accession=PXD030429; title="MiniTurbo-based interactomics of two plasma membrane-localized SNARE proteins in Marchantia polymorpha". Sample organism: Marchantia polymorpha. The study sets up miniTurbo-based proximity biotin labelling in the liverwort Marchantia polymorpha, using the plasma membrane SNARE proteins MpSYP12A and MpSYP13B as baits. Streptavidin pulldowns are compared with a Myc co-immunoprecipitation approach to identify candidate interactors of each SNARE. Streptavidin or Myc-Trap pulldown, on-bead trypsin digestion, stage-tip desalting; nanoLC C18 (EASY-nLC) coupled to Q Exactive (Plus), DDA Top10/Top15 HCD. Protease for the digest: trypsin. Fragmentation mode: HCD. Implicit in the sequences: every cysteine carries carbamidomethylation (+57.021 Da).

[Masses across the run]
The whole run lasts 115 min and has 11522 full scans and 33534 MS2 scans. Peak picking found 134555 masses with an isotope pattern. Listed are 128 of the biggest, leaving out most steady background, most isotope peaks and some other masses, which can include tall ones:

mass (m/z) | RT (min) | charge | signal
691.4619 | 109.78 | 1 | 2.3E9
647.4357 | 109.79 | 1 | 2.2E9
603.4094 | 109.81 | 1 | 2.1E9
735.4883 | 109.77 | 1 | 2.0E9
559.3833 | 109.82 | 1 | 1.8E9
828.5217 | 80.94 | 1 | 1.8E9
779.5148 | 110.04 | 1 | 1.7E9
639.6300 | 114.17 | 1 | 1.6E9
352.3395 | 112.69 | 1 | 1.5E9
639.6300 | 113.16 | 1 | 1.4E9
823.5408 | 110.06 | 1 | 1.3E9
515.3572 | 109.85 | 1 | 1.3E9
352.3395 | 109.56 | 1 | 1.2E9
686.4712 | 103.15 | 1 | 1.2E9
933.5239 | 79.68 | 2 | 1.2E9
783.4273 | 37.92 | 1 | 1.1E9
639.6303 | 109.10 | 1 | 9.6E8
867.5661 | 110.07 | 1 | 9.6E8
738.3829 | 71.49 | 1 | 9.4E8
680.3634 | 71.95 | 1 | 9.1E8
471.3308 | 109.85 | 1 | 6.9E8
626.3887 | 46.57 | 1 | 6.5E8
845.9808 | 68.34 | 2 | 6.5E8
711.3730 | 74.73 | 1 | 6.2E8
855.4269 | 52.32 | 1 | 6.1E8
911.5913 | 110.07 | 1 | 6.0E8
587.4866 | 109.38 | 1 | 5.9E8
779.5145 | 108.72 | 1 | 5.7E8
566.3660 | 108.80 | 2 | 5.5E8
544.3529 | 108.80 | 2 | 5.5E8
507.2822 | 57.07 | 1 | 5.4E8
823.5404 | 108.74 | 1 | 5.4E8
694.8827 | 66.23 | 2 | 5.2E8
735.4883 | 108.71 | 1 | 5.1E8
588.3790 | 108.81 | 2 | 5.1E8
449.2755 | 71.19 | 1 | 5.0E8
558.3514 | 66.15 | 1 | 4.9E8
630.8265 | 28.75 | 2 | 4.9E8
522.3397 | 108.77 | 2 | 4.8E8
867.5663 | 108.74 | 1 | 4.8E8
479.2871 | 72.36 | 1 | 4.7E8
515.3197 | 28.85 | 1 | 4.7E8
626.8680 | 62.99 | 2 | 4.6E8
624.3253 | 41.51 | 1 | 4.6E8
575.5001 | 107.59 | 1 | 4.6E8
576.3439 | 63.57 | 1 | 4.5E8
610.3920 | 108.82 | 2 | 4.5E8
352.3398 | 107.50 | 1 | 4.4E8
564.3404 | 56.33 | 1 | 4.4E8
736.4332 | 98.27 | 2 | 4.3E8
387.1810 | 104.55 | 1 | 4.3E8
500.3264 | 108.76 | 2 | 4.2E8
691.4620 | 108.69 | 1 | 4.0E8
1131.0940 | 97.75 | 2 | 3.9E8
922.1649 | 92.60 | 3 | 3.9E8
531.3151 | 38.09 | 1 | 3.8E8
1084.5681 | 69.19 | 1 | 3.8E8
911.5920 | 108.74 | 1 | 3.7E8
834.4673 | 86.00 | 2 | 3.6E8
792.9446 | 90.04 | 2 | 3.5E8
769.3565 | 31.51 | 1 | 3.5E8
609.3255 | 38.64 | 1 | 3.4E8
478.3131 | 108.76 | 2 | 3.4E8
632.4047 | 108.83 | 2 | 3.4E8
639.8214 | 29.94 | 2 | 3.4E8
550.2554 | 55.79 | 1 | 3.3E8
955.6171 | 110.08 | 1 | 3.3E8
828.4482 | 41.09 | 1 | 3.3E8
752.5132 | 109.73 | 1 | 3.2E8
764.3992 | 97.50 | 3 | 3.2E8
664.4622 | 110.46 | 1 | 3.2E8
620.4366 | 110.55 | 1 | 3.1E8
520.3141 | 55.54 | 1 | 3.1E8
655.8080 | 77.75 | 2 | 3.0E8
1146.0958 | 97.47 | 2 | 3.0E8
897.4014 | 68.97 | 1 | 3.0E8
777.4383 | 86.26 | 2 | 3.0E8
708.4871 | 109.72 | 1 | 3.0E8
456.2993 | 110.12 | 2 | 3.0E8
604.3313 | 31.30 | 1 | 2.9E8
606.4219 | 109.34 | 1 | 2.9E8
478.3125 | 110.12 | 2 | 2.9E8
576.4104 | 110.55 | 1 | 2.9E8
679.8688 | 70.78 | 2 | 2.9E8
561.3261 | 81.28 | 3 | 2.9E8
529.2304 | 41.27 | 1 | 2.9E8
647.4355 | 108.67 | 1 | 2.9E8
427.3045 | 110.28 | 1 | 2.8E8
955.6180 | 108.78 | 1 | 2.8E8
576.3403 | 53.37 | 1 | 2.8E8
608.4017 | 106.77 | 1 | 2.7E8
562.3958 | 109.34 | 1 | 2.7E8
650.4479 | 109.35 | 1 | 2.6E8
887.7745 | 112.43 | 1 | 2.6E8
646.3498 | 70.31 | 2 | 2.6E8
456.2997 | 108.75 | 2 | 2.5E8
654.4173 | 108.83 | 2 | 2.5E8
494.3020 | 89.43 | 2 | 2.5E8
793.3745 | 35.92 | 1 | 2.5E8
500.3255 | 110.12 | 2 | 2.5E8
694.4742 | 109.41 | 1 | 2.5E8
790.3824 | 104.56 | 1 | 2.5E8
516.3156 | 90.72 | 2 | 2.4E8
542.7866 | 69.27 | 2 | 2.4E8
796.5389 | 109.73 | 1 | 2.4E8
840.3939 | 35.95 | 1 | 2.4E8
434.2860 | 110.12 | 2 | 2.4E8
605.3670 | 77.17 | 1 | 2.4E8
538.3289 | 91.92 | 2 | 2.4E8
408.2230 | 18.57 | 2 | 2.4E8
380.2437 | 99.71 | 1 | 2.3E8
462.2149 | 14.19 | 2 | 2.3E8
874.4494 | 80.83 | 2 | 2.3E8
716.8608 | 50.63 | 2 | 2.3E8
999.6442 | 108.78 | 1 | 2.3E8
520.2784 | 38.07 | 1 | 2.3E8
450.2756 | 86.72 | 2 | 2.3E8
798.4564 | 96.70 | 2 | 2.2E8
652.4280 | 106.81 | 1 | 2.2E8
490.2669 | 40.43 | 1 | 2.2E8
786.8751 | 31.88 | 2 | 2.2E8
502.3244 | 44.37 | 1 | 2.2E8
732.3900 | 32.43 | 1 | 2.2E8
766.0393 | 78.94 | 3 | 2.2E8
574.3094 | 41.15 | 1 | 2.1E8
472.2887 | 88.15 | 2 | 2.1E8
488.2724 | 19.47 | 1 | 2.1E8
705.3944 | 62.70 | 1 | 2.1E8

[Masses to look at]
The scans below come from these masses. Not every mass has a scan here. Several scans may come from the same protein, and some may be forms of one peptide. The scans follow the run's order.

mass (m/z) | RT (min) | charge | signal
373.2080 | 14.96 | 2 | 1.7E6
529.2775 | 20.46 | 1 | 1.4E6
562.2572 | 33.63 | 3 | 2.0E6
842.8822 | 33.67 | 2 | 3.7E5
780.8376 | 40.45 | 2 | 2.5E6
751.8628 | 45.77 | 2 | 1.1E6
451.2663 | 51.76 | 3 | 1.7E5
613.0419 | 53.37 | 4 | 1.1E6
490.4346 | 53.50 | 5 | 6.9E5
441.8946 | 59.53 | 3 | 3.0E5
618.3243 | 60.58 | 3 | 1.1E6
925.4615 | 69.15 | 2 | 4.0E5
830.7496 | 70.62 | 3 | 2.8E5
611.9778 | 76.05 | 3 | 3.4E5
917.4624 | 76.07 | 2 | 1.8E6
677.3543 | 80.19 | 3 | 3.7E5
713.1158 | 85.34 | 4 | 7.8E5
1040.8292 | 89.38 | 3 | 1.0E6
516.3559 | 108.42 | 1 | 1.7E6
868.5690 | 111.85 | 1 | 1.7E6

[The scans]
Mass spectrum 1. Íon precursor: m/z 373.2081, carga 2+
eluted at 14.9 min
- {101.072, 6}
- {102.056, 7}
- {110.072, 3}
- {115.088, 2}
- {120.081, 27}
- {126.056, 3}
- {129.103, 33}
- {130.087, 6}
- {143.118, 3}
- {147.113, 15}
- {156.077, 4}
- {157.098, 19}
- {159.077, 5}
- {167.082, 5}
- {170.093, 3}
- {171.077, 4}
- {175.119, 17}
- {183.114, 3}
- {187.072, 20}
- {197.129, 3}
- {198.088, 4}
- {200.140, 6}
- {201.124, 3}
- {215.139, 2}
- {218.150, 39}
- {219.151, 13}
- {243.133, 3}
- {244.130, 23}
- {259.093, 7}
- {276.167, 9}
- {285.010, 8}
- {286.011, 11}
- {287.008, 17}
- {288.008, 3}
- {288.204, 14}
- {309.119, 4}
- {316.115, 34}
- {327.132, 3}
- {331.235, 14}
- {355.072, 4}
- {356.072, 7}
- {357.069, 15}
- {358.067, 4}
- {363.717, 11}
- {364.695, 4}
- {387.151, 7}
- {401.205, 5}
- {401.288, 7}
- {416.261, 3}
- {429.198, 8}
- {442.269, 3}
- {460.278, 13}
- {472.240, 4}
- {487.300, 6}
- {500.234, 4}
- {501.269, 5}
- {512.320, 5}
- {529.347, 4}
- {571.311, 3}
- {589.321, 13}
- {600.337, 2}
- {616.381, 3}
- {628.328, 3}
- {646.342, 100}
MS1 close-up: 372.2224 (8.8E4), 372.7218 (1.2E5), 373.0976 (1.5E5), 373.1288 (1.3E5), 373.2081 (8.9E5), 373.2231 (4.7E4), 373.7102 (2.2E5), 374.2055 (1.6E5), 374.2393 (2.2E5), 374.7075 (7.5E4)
Marked peaks: 147.113: y1 | 218.150: y2 | 331.235: y3 | 460.278: y4 | 589.321: y5 | 646.342: y6 | 157.098: b2 | 130.087: y1-NH3 | 200.140: y2-H2O | 201.124: y2-NH3 | 442.269: y4-H2O | 571.311: y5-H2O | 628.328: y6-H2O | 129.103: a2 | 364.695: prec-NH3^2 | 159.077: internal GE-CO | 187.072: internal GE | 215.139: internal EI-CO | 243.133: internal EI | 259.093: internal EE | 316.115: internal GEE | 429.198: internal GEEI | 102.056: E immonium
Leading candidate: VGEEIAK
Conf.: 99%
Runners-up: none
From: Large ribosomal subunit protein uL18c (Mp_6g08500, A0AAF6BPX2)

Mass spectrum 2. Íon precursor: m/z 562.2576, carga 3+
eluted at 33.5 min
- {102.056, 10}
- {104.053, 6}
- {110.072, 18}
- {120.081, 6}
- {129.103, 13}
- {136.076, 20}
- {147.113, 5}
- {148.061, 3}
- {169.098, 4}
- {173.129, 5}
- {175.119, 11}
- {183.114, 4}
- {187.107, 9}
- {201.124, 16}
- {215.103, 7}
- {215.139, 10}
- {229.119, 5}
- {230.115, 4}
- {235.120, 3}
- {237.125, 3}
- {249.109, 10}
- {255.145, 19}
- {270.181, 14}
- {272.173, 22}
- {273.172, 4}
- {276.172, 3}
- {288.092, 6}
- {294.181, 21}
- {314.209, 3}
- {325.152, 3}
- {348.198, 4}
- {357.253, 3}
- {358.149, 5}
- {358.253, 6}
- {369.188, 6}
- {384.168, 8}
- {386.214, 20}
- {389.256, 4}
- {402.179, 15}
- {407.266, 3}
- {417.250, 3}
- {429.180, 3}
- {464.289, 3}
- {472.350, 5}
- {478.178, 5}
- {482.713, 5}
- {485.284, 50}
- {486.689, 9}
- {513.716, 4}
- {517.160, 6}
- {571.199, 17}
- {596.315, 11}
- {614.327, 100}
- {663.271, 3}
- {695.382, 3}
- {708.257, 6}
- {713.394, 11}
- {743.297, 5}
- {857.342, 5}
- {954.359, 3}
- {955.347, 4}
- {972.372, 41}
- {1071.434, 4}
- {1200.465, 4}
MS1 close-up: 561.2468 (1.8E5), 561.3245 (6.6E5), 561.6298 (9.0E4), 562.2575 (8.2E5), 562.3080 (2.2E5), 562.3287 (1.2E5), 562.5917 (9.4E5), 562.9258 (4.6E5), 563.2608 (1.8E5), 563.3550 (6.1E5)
Marked peaks: 175.119: y1 | 272.173: y2 | 386.214: y3 | 485.284: y4 | 614.327: y5 | 713.394: y6 | 402.179: b3 | 743.297: b6 | 857.342: b7 | 429.180: b7^2 | 972.372: b8 | 486.689: b8^2 | 1071.434: b9 | 1200.465: b10 | 255.145: y2-NH3 | 369.188: y3-NH3 | 596.315: y5-H2O | 695.382: y6-H2O | 348.198: y6-H2O^2 | 384.168: b3-H2O | 954.359: b8-H2O | 955.347: b8-NH3 | 478.178: b8-NH3^2 | 237.125: a2 | 187.107: internal DV-CO | 201.124: internal VE-CO | 215.103: internal DV | 229.119: internal VE | 235.120: internal HP | 571.199: internal PEDND | 102.056: E immonium | 110.072: H immonium | 136.076: Y immonium
Leading candidate: YTHPEDNDVEVNPR
Conf.: 99%
Runners-up: none
From: C3H1-type domain-containing protein (AXG93_2376s1040, A0A176VET2)

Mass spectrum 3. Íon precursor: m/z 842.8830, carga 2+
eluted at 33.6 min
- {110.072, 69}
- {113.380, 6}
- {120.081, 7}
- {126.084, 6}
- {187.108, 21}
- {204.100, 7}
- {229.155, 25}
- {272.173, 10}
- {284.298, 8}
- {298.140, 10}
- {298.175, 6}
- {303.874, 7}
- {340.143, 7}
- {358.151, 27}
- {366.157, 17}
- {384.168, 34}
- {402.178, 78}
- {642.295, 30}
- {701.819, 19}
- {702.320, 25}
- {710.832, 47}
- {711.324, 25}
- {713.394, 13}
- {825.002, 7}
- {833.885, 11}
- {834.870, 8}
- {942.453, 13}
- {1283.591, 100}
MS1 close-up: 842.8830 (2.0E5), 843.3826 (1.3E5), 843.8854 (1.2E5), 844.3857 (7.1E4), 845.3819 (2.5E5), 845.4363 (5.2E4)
Same neutral mass as scan 2, in a different charge state and at about the same time. Shared peaks include scan 2's b3, y2 and y6.
Marked peaks: 272.173: y2 | 713.394: y6 | 942.453: y8 | 1283.591: y11 | 642.295: y11^2 | 710.832: y12^2 | 402.178: b3 | 701.819: y12-H2O^2 | 702.320: y12-NH3^2 | 384.168: b3-H2O | 833.885: prec-H2O^2 | 110.072: H immonium
Leading candidate: YTHPEDNDVEVNPR
Conf.: 90%
Runners-up: none
From: C3H1-type domain-containing protein (AXG93_2376s1040, A0A176VET2)

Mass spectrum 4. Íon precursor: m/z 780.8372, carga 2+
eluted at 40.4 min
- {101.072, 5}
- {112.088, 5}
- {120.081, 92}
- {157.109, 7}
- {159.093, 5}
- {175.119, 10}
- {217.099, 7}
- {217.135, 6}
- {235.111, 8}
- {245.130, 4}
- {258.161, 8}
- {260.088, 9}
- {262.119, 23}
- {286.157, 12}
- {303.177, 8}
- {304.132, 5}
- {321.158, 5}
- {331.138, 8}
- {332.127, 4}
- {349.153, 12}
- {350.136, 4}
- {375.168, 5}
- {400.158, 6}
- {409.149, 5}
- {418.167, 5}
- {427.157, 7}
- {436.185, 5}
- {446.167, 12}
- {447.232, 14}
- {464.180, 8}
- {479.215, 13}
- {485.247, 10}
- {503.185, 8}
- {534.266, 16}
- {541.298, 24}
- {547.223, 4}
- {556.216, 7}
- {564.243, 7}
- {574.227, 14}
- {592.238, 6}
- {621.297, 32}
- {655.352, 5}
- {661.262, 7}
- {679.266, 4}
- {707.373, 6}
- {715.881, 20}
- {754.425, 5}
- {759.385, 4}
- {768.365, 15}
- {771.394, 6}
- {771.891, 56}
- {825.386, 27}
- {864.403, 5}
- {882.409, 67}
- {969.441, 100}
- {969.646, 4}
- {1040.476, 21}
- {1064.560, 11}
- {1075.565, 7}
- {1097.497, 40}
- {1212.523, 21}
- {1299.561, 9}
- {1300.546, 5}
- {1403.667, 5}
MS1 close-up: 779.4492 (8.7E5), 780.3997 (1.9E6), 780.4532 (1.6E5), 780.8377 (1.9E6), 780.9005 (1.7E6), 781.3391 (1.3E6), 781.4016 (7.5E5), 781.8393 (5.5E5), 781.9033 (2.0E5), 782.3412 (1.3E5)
Marked peaks: 175.119: y1 | 303.177: y3 | 447.232: y5 | 534.266: y6 | 621.297: y7 | 768.365: y8 | 825.386: y9 | 882.409: y10 | 969.441: y11 | 1040.476: y12 | 1097.497: y13 | 1212.523: y14 | 1299.561: y15 | 262.119: b3 | 349.153: b4 | 464.180: b5 | 592.238: b7 | 679.266: b8 | 157.109: y1-H2O | 864.403: y10-H2O | 331.138: b4-H2O | 446.167: b5-H2O | 503.185: b6-H2O | 574.227: b7-H2O | 661.262: b8-H2O | 321.158: a4 | 436.185: a5 | 564.243: a7 | 260.088: internal SDG | 332.127: internal FSD-H2O | 350.136: internal FSD | 112.088: R-NH3 immonium | 120.081: F immonium
Leading candidate: GGFSDGASGGFSSGSGAR
Conf.: 99%
Runners-up: none
From: C3H1-type domain-containing protein (AXG93_2376s1040, A0A176VET2)

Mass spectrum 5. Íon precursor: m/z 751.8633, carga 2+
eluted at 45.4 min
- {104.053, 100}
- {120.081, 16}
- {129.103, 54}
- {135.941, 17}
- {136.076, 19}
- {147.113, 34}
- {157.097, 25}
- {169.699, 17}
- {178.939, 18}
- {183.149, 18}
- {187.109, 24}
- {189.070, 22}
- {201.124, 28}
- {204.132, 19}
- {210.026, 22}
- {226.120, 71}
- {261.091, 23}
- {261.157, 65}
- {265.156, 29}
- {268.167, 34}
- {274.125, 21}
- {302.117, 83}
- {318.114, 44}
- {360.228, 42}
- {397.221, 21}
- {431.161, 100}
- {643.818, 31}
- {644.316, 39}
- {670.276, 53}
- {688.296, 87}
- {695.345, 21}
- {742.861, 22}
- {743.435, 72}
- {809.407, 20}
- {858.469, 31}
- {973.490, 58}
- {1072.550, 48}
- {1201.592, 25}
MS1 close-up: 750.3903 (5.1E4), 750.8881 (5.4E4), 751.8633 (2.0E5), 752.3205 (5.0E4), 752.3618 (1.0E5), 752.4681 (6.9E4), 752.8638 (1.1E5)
Marked peaks: 147.113: y1 | 204.132: y2 | 261.157: y3 | 360.228: y4 | 743.435: y8 | 858.469: y9 | 973.490: y10 | 1072.550: y11 | 1201.592: y12 | 695.345: y14^2 | 302.117: b3 | 431.161: b4 | 129.103: y1-H2O | 187.109: y2-NH3 | 274.125: a3 | 742.861: prec-H2O^2 | 157.097: internal VG | 189.070: internal GM | 261.091: internal ME | 318.114: internal GME | 104.053: M immonium
Leading candidate: [+42.0106]-AGMEVDDGPTKVGGK
Conf.: 99%
Runners-up: none
From: C3H1-type domain-containing protein (AXG93_2376s1040, A0A176VET2)

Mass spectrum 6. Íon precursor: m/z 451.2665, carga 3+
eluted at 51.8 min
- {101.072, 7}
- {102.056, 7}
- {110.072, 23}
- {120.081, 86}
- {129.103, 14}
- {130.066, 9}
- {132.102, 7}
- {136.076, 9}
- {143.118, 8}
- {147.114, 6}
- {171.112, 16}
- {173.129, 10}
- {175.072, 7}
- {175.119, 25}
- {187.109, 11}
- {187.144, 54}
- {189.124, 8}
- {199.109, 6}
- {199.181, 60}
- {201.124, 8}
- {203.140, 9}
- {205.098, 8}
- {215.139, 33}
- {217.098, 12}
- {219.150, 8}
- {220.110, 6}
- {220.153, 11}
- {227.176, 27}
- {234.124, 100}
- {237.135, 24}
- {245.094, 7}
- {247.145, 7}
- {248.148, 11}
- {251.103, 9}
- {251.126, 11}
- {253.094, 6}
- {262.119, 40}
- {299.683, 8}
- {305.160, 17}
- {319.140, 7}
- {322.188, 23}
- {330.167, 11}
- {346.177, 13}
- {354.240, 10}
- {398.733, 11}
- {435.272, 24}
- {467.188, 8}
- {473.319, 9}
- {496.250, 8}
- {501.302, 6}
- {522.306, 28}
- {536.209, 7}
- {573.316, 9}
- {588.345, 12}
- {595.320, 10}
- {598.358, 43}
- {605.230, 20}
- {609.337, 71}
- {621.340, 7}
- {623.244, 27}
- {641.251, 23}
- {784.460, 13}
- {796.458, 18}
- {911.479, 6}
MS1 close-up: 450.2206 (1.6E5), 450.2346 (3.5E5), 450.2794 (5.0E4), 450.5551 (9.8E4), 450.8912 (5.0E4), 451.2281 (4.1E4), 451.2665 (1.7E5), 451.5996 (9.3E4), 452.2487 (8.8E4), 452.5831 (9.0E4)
Marked peaks: 147.114: y1 | 501.302: y4 | 598.358: y5 | 299.683: y5^2 | 796.458: y7 | 398.733: y7^2 | 911.479: y8 | 227.176: b2 | 129.103: y1-H2O | 130.066: y2-NH3^2 | 199.181: a2 | 102.056: E immonium
Leading candidate: LITLDPTPPKEK
Conf.: 99%
Runners-up: none
From: PGR5-like protein 1A, chloroplastic (Mp_5g09890, A0AAF6BGR2)

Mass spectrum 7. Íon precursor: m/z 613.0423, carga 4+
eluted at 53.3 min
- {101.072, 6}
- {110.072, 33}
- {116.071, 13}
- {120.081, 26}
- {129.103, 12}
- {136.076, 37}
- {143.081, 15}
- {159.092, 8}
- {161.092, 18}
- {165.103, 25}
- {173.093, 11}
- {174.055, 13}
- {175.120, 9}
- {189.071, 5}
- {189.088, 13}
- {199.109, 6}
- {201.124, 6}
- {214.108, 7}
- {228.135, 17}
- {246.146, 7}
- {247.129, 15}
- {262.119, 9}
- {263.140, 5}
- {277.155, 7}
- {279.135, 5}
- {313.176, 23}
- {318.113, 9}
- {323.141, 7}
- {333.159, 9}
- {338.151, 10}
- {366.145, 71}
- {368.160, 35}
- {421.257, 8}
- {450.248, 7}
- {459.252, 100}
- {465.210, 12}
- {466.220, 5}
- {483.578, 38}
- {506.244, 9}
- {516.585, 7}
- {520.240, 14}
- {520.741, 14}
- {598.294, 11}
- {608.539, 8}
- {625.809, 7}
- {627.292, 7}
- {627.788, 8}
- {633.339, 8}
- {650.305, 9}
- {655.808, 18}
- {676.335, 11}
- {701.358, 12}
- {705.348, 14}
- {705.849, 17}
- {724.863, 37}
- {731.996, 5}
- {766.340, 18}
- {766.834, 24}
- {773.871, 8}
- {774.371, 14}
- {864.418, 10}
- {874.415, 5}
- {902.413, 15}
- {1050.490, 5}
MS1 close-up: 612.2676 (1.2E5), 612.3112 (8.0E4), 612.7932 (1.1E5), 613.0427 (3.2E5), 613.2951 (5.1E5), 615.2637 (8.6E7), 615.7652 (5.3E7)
Marked peaks: 175.120: y1 | 421.257: y3 | 633.339: y5 | 459.252: y7^2 | 598.294: y9^2 | 655.808: y10^2 | 705.348: y11^2 | 773.871: y12^2 | 902.413: b8 | 520.240: b9^2 | 627.292: b11^2 | 766.340: b13^2 | 450.248: y7-H2O^2 | 874.415: a8 | 608.539: prec-NH3^4 | 101.072: Q immonium | 110.072: H immonium | 120.081: F immonium | 136.076: Y immonium | 159.092: W immonium | 520.741: b9^2 13C | 627.788: b11^2 13C | 705.849: y11^2 13C | 774.371: y12^2 13C
Leading candidate: WRDGTTGQHVDYDQRPDVFR isolated at M+1
Conf.: 90%
Runners-up: none
From: non-specific serine/threonine protein kinase (AXG93_4697s1000, A0A176VNG9)

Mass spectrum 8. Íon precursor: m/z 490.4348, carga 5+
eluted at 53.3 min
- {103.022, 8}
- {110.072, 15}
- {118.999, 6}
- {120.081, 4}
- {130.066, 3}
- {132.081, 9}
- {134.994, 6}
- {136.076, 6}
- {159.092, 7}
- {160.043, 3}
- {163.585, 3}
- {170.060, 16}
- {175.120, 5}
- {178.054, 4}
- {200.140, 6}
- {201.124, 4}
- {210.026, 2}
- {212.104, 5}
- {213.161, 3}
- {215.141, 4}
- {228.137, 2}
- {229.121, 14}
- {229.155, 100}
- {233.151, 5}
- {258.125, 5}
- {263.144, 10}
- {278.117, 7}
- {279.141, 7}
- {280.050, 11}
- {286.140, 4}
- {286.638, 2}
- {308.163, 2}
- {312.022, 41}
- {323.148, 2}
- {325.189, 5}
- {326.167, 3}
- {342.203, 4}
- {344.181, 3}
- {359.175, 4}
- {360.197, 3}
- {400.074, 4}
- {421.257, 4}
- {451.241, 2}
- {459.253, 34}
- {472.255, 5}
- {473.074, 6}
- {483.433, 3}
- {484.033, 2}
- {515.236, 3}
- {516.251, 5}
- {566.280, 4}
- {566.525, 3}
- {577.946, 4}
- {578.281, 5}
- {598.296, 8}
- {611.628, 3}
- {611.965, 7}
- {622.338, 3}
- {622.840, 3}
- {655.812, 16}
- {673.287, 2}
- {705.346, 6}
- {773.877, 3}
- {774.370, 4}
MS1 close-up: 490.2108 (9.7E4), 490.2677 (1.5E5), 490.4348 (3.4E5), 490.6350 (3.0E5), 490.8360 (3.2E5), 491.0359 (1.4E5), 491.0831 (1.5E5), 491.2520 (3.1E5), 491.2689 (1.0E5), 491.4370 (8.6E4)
Marked peaks: 175.120: y1 | 421.257: y3 | 459.253: y7^2 | 598.296: y9^2 | 655.812: y10^2 | 705.346: y11^2 | 773.877: y12^2 | 516.251: y12^3 | 577.946: y14^3 | 611.628: y15^3 | 515.236: b4 | 258.125: b4^2 | 359.175: b6^2 | 163.585: b2-NH3^2 | 323.148: internal GQH | 110.072: H immonium | 120.081: F immonium | 136.076: Y immonium | 159.092: W immonium | 578.281: y14^3 13C | 611.965: y15^3 13C
Leading candidate: WRDGTTGQHVDYDQRPDVFR
Conf.: 99%
Runners-up: none
From: non-specific serine/threonine protein kinase (AXG93_4697s1000, A0A176VNG9)

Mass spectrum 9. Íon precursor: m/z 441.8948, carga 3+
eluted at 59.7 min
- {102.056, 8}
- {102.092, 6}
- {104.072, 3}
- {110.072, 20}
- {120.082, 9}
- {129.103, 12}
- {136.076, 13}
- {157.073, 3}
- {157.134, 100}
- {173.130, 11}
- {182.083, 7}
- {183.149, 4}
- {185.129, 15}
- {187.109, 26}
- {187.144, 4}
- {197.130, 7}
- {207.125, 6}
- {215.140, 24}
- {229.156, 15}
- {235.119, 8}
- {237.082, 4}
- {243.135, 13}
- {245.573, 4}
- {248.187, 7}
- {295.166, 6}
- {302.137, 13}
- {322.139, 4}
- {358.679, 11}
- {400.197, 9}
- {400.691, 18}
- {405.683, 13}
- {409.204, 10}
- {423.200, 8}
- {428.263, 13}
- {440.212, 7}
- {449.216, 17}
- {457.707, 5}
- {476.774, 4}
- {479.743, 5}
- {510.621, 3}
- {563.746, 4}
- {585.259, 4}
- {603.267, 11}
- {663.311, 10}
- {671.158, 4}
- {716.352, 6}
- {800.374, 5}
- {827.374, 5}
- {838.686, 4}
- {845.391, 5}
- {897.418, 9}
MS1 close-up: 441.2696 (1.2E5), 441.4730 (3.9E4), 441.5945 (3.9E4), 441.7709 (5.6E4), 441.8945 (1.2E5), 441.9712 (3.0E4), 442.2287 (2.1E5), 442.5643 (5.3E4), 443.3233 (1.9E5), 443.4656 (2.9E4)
Marked peaks: 182.083: y1 | 295.166: y2 | 663.311: y6 | 800.374: y7 | 400.691: y7^2 | 897.418: y8 | 449.216: y8^2 | 185.129: b2 | 440.212: y8-H2O^2 | 157.134: a2 | 207.125: internal PH-CO | 215.140: internal IE-CO | 235.119: internal PH | 243.135: internal IE | 603.267: internal PHGSSH | 102.056: E immonium | 110.072: H immonium | 136.076: Y immonium
Leading candidate: AIELPHGSSHLY
Conf.: 99%
Runners-up: none
From: C3H1-type domain-containing protein (AXG93_2376s1040, A0A176VET2)

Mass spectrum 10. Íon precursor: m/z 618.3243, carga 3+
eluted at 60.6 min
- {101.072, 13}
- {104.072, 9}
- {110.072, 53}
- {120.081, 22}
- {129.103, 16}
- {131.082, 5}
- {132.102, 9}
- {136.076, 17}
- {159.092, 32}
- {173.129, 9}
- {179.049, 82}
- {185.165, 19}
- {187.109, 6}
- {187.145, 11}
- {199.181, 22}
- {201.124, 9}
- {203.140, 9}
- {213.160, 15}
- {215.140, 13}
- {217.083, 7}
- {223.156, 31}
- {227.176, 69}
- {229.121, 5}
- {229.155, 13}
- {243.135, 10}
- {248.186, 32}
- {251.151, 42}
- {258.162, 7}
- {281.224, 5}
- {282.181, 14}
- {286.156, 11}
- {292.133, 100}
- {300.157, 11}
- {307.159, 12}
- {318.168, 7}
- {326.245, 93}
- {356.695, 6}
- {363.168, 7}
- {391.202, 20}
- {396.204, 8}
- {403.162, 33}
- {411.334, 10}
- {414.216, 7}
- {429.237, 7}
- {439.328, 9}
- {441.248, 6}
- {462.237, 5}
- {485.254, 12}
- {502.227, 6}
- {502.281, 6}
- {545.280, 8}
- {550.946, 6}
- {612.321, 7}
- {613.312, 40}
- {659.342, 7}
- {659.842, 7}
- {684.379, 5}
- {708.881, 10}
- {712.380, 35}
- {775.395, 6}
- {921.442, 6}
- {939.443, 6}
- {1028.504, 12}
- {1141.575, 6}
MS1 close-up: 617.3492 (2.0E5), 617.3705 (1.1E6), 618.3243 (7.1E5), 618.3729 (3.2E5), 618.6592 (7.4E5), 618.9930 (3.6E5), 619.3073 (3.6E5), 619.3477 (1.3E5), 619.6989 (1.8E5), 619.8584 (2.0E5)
Marked peaks: 203.140: y2 | 441.248: y4 | 1028.504: y9 | 251.151: b2 | 414.216: b3 | 485.254: b4 | 613.312: b5 | 307.159: b5^2 | 712.380: b6 | 356.695: b6^2 | 775.395: b13^2 | 396.204: b3-H2O | 462.237: b8-NH3^2 | 223.156: a2 | 612.321: prec-H2O^3 | 363.168: internal YAQ | 101.072: Q immonium | 110.072: H immonium | 136.076: Y immonium
Leading candidate: HLYAQVIDDTKQHTLA
Conf.: 99%
Runners-up: none
From: Large ribosomal subunit protein uL18c (Mp_6g08500, A0AAF6BPX2)

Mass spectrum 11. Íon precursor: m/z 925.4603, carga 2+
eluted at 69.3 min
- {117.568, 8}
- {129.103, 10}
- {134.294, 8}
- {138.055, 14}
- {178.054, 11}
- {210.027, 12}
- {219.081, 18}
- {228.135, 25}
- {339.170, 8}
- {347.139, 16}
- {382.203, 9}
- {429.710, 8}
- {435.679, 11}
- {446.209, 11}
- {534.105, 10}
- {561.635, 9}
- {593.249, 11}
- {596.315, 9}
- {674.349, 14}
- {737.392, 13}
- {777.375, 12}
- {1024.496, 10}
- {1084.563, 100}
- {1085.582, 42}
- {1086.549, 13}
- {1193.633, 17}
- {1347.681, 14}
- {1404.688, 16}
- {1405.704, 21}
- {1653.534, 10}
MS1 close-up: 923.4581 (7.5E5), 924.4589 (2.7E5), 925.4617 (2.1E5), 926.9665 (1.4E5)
Marked peaks: 777.375: y9 | 1193.633: y13 | 1347.681: y15 | 674.349: y15^2 | 219.081: b2 | 347.139: b3 | 446.209: b4 | 129.103: y1-H2O | 228.135: internal GGL
Leading candidate: AM[+15.9949]QVGPGGLVFSGEGSGGVK
Conf.: 90%
Runners-up: none
From: C3H1-type domain-containing protein (AXG93_2376s1040, A0A176VET2)

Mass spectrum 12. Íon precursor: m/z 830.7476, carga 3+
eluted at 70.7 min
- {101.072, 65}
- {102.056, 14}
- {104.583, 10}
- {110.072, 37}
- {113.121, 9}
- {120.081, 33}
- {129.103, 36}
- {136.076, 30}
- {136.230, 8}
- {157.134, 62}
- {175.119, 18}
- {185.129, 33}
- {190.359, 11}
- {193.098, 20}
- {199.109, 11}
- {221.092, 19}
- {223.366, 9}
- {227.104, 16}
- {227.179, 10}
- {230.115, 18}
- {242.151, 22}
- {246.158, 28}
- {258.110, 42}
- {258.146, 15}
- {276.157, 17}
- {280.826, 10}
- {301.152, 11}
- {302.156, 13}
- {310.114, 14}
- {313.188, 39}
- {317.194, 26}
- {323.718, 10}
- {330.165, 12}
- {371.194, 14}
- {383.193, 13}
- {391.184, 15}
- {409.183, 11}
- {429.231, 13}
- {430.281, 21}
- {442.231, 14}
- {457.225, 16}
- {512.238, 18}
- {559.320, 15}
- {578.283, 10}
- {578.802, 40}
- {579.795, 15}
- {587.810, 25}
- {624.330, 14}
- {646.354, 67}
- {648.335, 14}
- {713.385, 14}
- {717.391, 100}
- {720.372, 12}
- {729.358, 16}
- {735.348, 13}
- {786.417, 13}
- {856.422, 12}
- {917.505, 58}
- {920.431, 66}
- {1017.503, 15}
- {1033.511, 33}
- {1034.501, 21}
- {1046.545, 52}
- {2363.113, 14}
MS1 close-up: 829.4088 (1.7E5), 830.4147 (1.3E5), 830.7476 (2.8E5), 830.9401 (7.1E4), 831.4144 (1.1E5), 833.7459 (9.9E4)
Marked peaks: 276.157: y2 | 391.184: y3 | 735.348: y7 | 920.431: y9 | 1033.511: y10 | 1017.503: y19^2 | 221.092: b2 | 457.225: b4 | 856.422: b8 | 729.358: b13^2 | 129.103: y1-H2O | 258.146: y2-H2O | 193.098: a2 | 310.114: internal HGD | 409.183: internal VHGD | 101.072: Q immonium | 102.056: E immonium | 110.072: H immonium | 120.081: F immonium | 136.076: Y immonium
Leading candidate: GYVHGDVKPEN[+0.9840]FLLGQSGTVDEK
Conf.: 90%
Runners-up: none
From: non-specific serine/threonine protein kinase (AXG93_4697s1000, A0A176VNG9)

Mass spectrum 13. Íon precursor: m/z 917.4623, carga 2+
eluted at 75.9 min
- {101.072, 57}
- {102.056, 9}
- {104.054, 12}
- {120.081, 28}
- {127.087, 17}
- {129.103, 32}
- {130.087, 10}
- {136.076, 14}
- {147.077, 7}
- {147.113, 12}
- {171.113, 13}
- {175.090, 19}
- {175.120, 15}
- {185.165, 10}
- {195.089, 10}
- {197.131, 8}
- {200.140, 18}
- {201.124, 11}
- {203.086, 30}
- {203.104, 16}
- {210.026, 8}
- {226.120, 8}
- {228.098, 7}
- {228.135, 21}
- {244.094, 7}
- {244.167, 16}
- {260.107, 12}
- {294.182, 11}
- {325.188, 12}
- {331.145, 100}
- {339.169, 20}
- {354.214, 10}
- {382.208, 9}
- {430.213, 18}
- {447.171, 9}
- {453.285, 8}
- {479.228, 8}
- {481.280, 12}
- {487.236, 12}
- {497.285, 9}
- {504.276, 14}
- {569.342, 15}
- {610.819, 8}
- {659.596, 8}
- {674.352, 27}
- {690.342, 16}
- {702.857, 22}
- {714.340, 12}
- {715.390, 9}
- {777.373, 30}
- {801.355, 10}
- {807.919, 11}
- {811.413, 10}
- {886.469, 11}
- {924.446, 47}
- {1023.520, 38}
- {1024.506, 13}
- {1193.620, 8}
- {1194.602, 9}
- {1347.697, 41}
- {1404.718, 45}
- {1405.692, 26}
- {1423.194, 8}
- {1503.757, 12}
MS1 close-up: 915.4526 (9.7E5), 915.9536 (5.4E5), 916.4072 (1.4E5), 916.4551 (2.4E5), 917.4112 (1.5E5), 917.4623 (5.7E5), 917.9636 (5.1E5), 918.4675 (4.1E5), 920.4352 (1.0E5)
Relative to scan 11, this peptide measures about 16.00 Da lighter. Shared peaks include scan 11's y9, y13, y15 and y15^2. Moved by the same mass: scan 11's b2 to 203.086, b3 to 331.145, b4 to 430.213.
Marked peaks: 147.113: y1 | 504.276: y6 | 690.342: y8 | 777.373: y9 | 924.446: y10 | 1023.520: y11 | 1193.620: y13 | 1347.697: y15 | 674.352: y15^2 | 1404.718: y16 | 702.857: y16^2 | 203.086: b2 | 331.145: b3 | 430.213: b4 | 487.236: b5 | 811.413: b9 | 129.103: y1-H2O | 130.087: y1-NH3 | 807.919: y18-NH3^2 | 175.090: a2 | 171.113: internal GL | 200.140: internal QV-CO | 228.135: internal QV | 244.094: internal GEG | 260.107: internal MQ | 325.188: internal PGGL | 382.208: internal QVGP | 101.072: Q immonium | 102.056: E immonium | 104.054: M immonium | 120.081: F immonium
Leading candidate: AMQVGPGGLVFSGEGSGGVK
Conf.: 99%
Runners-up: none
From: C3H1-type domain-containing protein (AXG93_2376s1040, A0A176VET2)

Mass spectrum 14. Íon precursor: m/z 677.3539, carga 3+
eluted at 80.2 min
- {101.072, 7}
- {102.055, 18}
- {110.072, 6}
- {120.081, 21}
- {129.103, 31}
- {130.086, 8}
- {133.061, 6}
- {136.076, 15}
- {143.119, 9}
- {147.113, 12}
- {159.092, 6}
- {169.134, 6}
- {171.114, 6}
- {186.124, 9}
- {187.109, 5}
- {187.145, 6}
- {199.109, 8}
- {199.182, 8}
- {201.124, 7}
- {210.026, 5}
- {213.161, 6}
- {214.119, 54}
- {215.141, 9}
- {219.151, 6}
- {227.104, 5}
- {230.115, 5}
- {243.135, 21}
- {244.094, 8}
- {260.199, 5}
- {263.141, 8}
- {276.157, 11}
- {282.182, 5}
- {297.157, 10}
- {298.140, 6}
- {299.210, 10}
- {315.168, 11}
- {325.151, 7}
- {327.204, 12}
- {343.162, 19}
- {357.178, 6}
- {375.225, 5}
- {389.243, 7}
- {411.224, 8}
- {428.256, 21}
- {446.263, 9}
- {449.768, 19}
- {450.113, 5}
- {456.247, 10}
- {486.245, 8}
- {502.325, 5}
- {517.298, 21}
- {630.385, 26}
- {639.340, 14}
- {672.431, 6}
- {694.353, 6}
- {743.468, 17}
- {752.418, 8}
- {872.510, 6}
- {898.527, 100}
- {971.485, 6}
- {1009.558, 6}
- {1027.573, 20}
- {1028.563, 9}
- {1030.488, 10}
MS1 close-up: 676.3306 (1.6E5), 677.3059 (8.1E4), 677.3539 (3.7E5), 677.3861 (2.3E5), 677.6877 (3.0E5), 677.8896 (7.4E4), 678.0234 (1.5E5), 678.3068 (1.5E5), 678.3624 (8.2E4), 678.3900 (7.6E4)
Marked peaks: 147.113: y1 | 276.157: y2 | 375.225: y3 | 446.263: y4 | 517.298: y5 | 630.385: y6 | 743.468: y7 | 872.510: y8 | 1030.488: b8 | 129.103: y1-H2O | 130.086: y1-NH3 | 428.256: y4-H2O | 101.072: Q immonium | 102.055: E immonium | 159.092: W immonium
Leading candidate: KLWTQEEDQELIAAVEK
Conf.: 99%
Runners-up: none
From: Uncharacterized protein (AXG93_2018s1330, A0A176WFR6)
Another precursor seems to contribute: GGVLEPEGLIEIK, 2+, precursor 677.39. Ions: 214.119: b3 | 260.199: y2 | 327.204: b4 | 389.243: y3 | 456.247: b5 | 502.325: y4 | 672.431: y6 | 898.527: y8 | 1027.573: y9

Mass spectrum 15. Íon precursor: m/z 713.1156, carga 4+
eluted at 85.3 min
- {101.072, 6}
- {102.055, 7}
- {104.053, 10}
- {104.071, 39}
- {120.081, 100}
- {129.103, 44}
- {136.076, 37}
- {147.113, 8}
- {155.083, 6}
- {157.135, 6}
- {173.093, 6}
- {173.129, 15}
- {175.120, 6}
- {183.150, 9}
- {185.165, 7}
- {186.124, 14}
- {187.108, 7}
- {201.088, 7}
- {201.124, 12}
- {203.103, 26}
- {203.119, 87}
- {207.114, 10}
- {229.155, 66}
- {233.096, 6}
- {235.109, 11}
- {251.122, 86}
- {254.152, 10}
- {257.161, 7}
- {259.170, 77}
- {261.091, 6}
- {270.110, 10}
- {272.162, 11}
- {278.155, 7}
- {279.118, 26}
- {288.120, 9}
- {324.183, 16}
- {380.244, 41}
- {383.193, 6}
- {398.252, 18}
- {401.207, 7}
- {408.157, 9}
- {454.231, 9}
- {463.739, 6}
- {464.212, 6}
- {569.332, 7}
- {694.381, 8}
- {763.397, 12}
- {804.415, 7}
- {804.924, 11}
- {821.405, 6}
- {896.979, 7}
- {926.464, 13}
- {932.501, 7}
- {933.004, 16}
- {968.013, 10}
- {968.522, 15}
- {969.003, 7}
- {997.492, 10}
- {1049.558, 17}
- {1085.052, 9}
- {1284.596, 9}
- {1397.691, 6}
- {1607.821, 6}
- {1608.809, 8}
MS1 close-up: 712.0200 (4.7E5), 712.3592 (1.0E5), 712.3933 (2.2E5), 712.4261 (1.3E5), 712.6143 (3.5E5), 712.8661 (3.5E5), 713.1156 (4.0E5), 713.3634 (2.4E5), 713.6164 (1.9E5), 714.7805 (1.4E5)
Marked peaks: 147.113: y1 | 278.155: y2 | 763.397: y6 | 926.464: y7 | 463.739: y7^2 | 997.492: y8 | 1284.596: y11 | 1397.691: y12 | 1607.821: y14 | 804.415: y14^2 | 896.979: y16^2 | 932.501: y17^2 | 968.013: y18^2 | 1049.558: y19^2 | 1085.052: y20^2 | 279.118: b2 | 408.157: b3 | 129.103: y1-H2O | 251.122: a2 | 257.161: internal AGK | 270.110: internal EAS-H2O | 272.162: internal ASL | 288.120: internal EAS | 102.055: E immonium | 104.053: M immonium | 120.081: F immonium | 136.076: Y immonium | 804.924: y14^2 13C | 933.004: y17^2 13C | 968.522: y18^2 13C
Leading candidate: FMEASLAYAAGKPILTDAAYDELKMK isolated at M+2
Conf.: 99%
Runners-up: none
From: PGR5-like protein 1A, chloroplastic (Mp_5g09890, A0AAF6BGR2)

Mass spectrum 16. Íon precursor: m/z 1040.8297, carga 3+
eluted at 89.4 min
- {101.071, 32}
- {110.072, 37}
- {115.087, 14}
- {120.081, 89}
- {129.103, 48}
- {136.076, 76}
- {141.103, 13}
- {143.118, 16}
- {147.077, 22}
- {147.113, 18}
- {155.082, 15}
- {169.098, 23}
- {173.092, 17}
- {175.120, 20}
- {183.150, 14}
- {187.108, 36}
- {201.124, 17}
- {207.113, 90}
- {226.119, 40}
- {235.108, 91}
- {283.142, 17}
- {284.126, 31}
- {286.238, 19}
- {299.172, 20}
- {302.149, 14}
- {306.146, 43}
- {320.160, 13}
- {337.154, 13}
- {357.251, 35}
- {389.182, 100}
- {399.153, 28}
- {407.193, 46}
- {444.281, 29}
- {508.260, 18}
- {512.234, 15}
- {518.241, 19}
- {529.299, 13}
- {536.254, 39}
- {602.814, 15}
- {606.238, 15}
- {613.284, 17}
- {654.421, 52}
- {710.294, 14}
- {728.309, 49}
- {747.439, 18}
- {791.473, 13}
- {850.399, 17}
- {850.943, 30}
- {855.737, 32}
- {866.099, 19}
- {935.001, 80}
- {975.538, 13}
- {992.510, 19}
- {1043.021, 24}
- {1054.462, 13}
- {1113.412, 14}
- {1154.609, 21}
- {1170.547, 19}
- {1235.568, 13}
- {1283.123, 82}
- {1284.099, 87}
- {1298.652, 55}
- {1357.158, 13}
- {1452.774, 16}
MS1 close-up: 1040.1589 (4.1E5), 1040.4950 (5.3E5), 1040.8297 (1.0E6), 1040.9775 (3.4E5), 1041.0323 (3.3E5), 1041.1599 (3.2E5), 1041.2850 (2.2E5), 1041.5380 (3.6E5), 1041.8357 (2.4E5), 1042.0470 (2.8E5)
Marked peaks: 147.113: y1 | 357.251: y3 | 444.281: y4 | 654.421: y6 | 791.473: y7 | 1154.609: y10 | 1452.774: y13 | 1170.547: y21^2 | 1283.123: y23^2 | 235.108: b2 | 306.146: b3 | 407.193: b4 | 129.103: y1-H2O | 389.182: b4-H2O | 536.254: b5-H2O | 207.113: a2 | 155.082: internal AT-H2O | 173.092: internal AT | 201.124: internal LS | 226.119: internal PQ | 283.142: internal PQG | 299.172: internal GLQ | 302.149: internal FAT-H2O | 320.160: internal FAT | 606.238: internal PQGCY | 101.071: Q immonium | 110.072: H immonium | 120.081: F immonium | 136.076: Y immonium
Leading candidate: SFATFPQGCYFSSADGLQSFEHPLSPIK isolated at M+2
Conf.: 90%
Runners-up: none
From: DUF3700 domain-containing protein (AXG93_1593s1030, A0A176WNU6)

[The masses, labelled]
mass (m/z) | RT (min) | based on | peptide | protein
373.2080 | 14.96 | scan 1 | VGEEIAK | Large ribosomal subunit protein uL18c (A0AAF6BPX2)
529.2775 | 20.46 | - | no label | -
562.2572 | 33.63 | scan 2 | YTHPEDNDVEVNPR | C3H1-type domain-containing protein (A0A176VET2)
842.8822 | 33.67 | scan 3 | YTHPEDNDVEVNPR | C3H1-type domain-containing protein (A0A176VET2)
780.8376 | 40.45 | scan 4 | GGFSDGASGGFSSGSGAR | C3H1-type domain-containing protein (A0A176VET2)
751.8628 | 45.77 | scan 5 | [+42.0106]-AGMEVDDGPTKVGGK | C3H1-type domain-containing protein (A0A176VET2)
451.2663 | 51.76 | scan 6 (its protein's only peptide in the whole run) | LITLDPTPPKEK | PGR5-like protein 1A, chloroplastic (A0AAF6BGR2) (rests on one peptide)
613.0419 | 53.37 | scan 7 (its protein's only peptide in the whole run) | WRDGTTGQHVDYDQRPDVFR isolated at M+1 | non-specific serine/threonine protein kinase (A0A176VNG9) (rests on one peptide)
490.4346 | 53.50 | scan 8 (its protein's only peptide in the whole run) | WRDGTTGQHVDYDQRPDVFR | non-specific serine/threonine protein kinase (A0A176VNG9) (rests on one peptide)
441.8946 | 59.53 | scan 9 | AIELPHGSSHLY | C3H1-type domain-containing protein (A0A176VET2)
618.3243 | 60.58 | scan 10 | HLYAQVIDDTKQHTLA | Large ribosomal subunit protein uL18c (A0AAF6BPX2)
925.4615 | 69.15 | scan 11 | AM[+15.9949]QVGPGGLVFSGEGSGGVK | C3H1-type domain-containing protein (A0A176VET2)
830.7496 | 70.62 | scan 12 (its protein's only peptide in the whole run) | GYVHGDVKPEN[+0.9840]FLLGQSGTVDEK | non-specific serine/threonine protein kinase (A0A176VNG9) (rests on one peptide)
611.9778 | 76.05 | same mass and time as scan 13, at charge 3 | AMQVGPGGLVFSGEGSGGVK | C3H1-type domain-containing protein (A0A176VET2)
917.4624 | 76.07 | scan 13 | AMQVGPGGLVFSGEGSGGVK | C3H1-type domain-containing protein (A0A176VET2)
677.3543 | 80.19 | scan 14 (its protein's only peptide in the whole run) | KLWTQEEDQELIAAVEK | Uncharacterized protein (A0A176WFR6) (rests on one peptide)
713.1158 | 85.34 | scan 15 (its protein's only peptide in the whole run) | FMEASLAYAAGKPILTDAAYDELKMK isolated at M+2 | PGR5-like protein 1A, chloroplastic (A0AAF6BGR2) (rests on one peptide)
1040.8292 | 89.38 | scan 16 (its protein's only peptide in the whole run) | SFATFPQGCYFSSADGLQSFEHPLSPIK isolated at M+2 | DUF3700 domain-containing protein (A0A176WNU6) (rests on one peptide)
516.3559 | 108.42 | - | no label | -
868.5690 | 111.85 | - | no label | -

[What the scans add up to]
- Scans 1 and 10: 2 peptides of Large ribosomal subunit protein uL18c (Mp_6g08500, A0AAF6BPX2). These scans cover residues 101-116 and 143-149 of its 186 residues.
- Scans 2, 3, 4, 5, 9, 11 and 13: 5 peptides of C3H1-type domain-containing protein (AXG93_2376s1040, A0A176VET2). These scans cover residues 2-16, 90-107, 183-194, 378-391 and 444-463 of its 530 residues.
- Scans 6 and 15: 2 peptides of PGR5-like protein 1A, chloroplastic (Mp_5g09890, A0AAF6BGR2). These scans cover residues 150-175 and 322-333 of its 345 residues.
- Scans 7, 8 and 12: 2 peptides of non-specific serine/threonine protein kinase (AXG93_4697s1000, A0A176VNG9). These scans cover residues 341-363 and 376-395 of its 795 residues.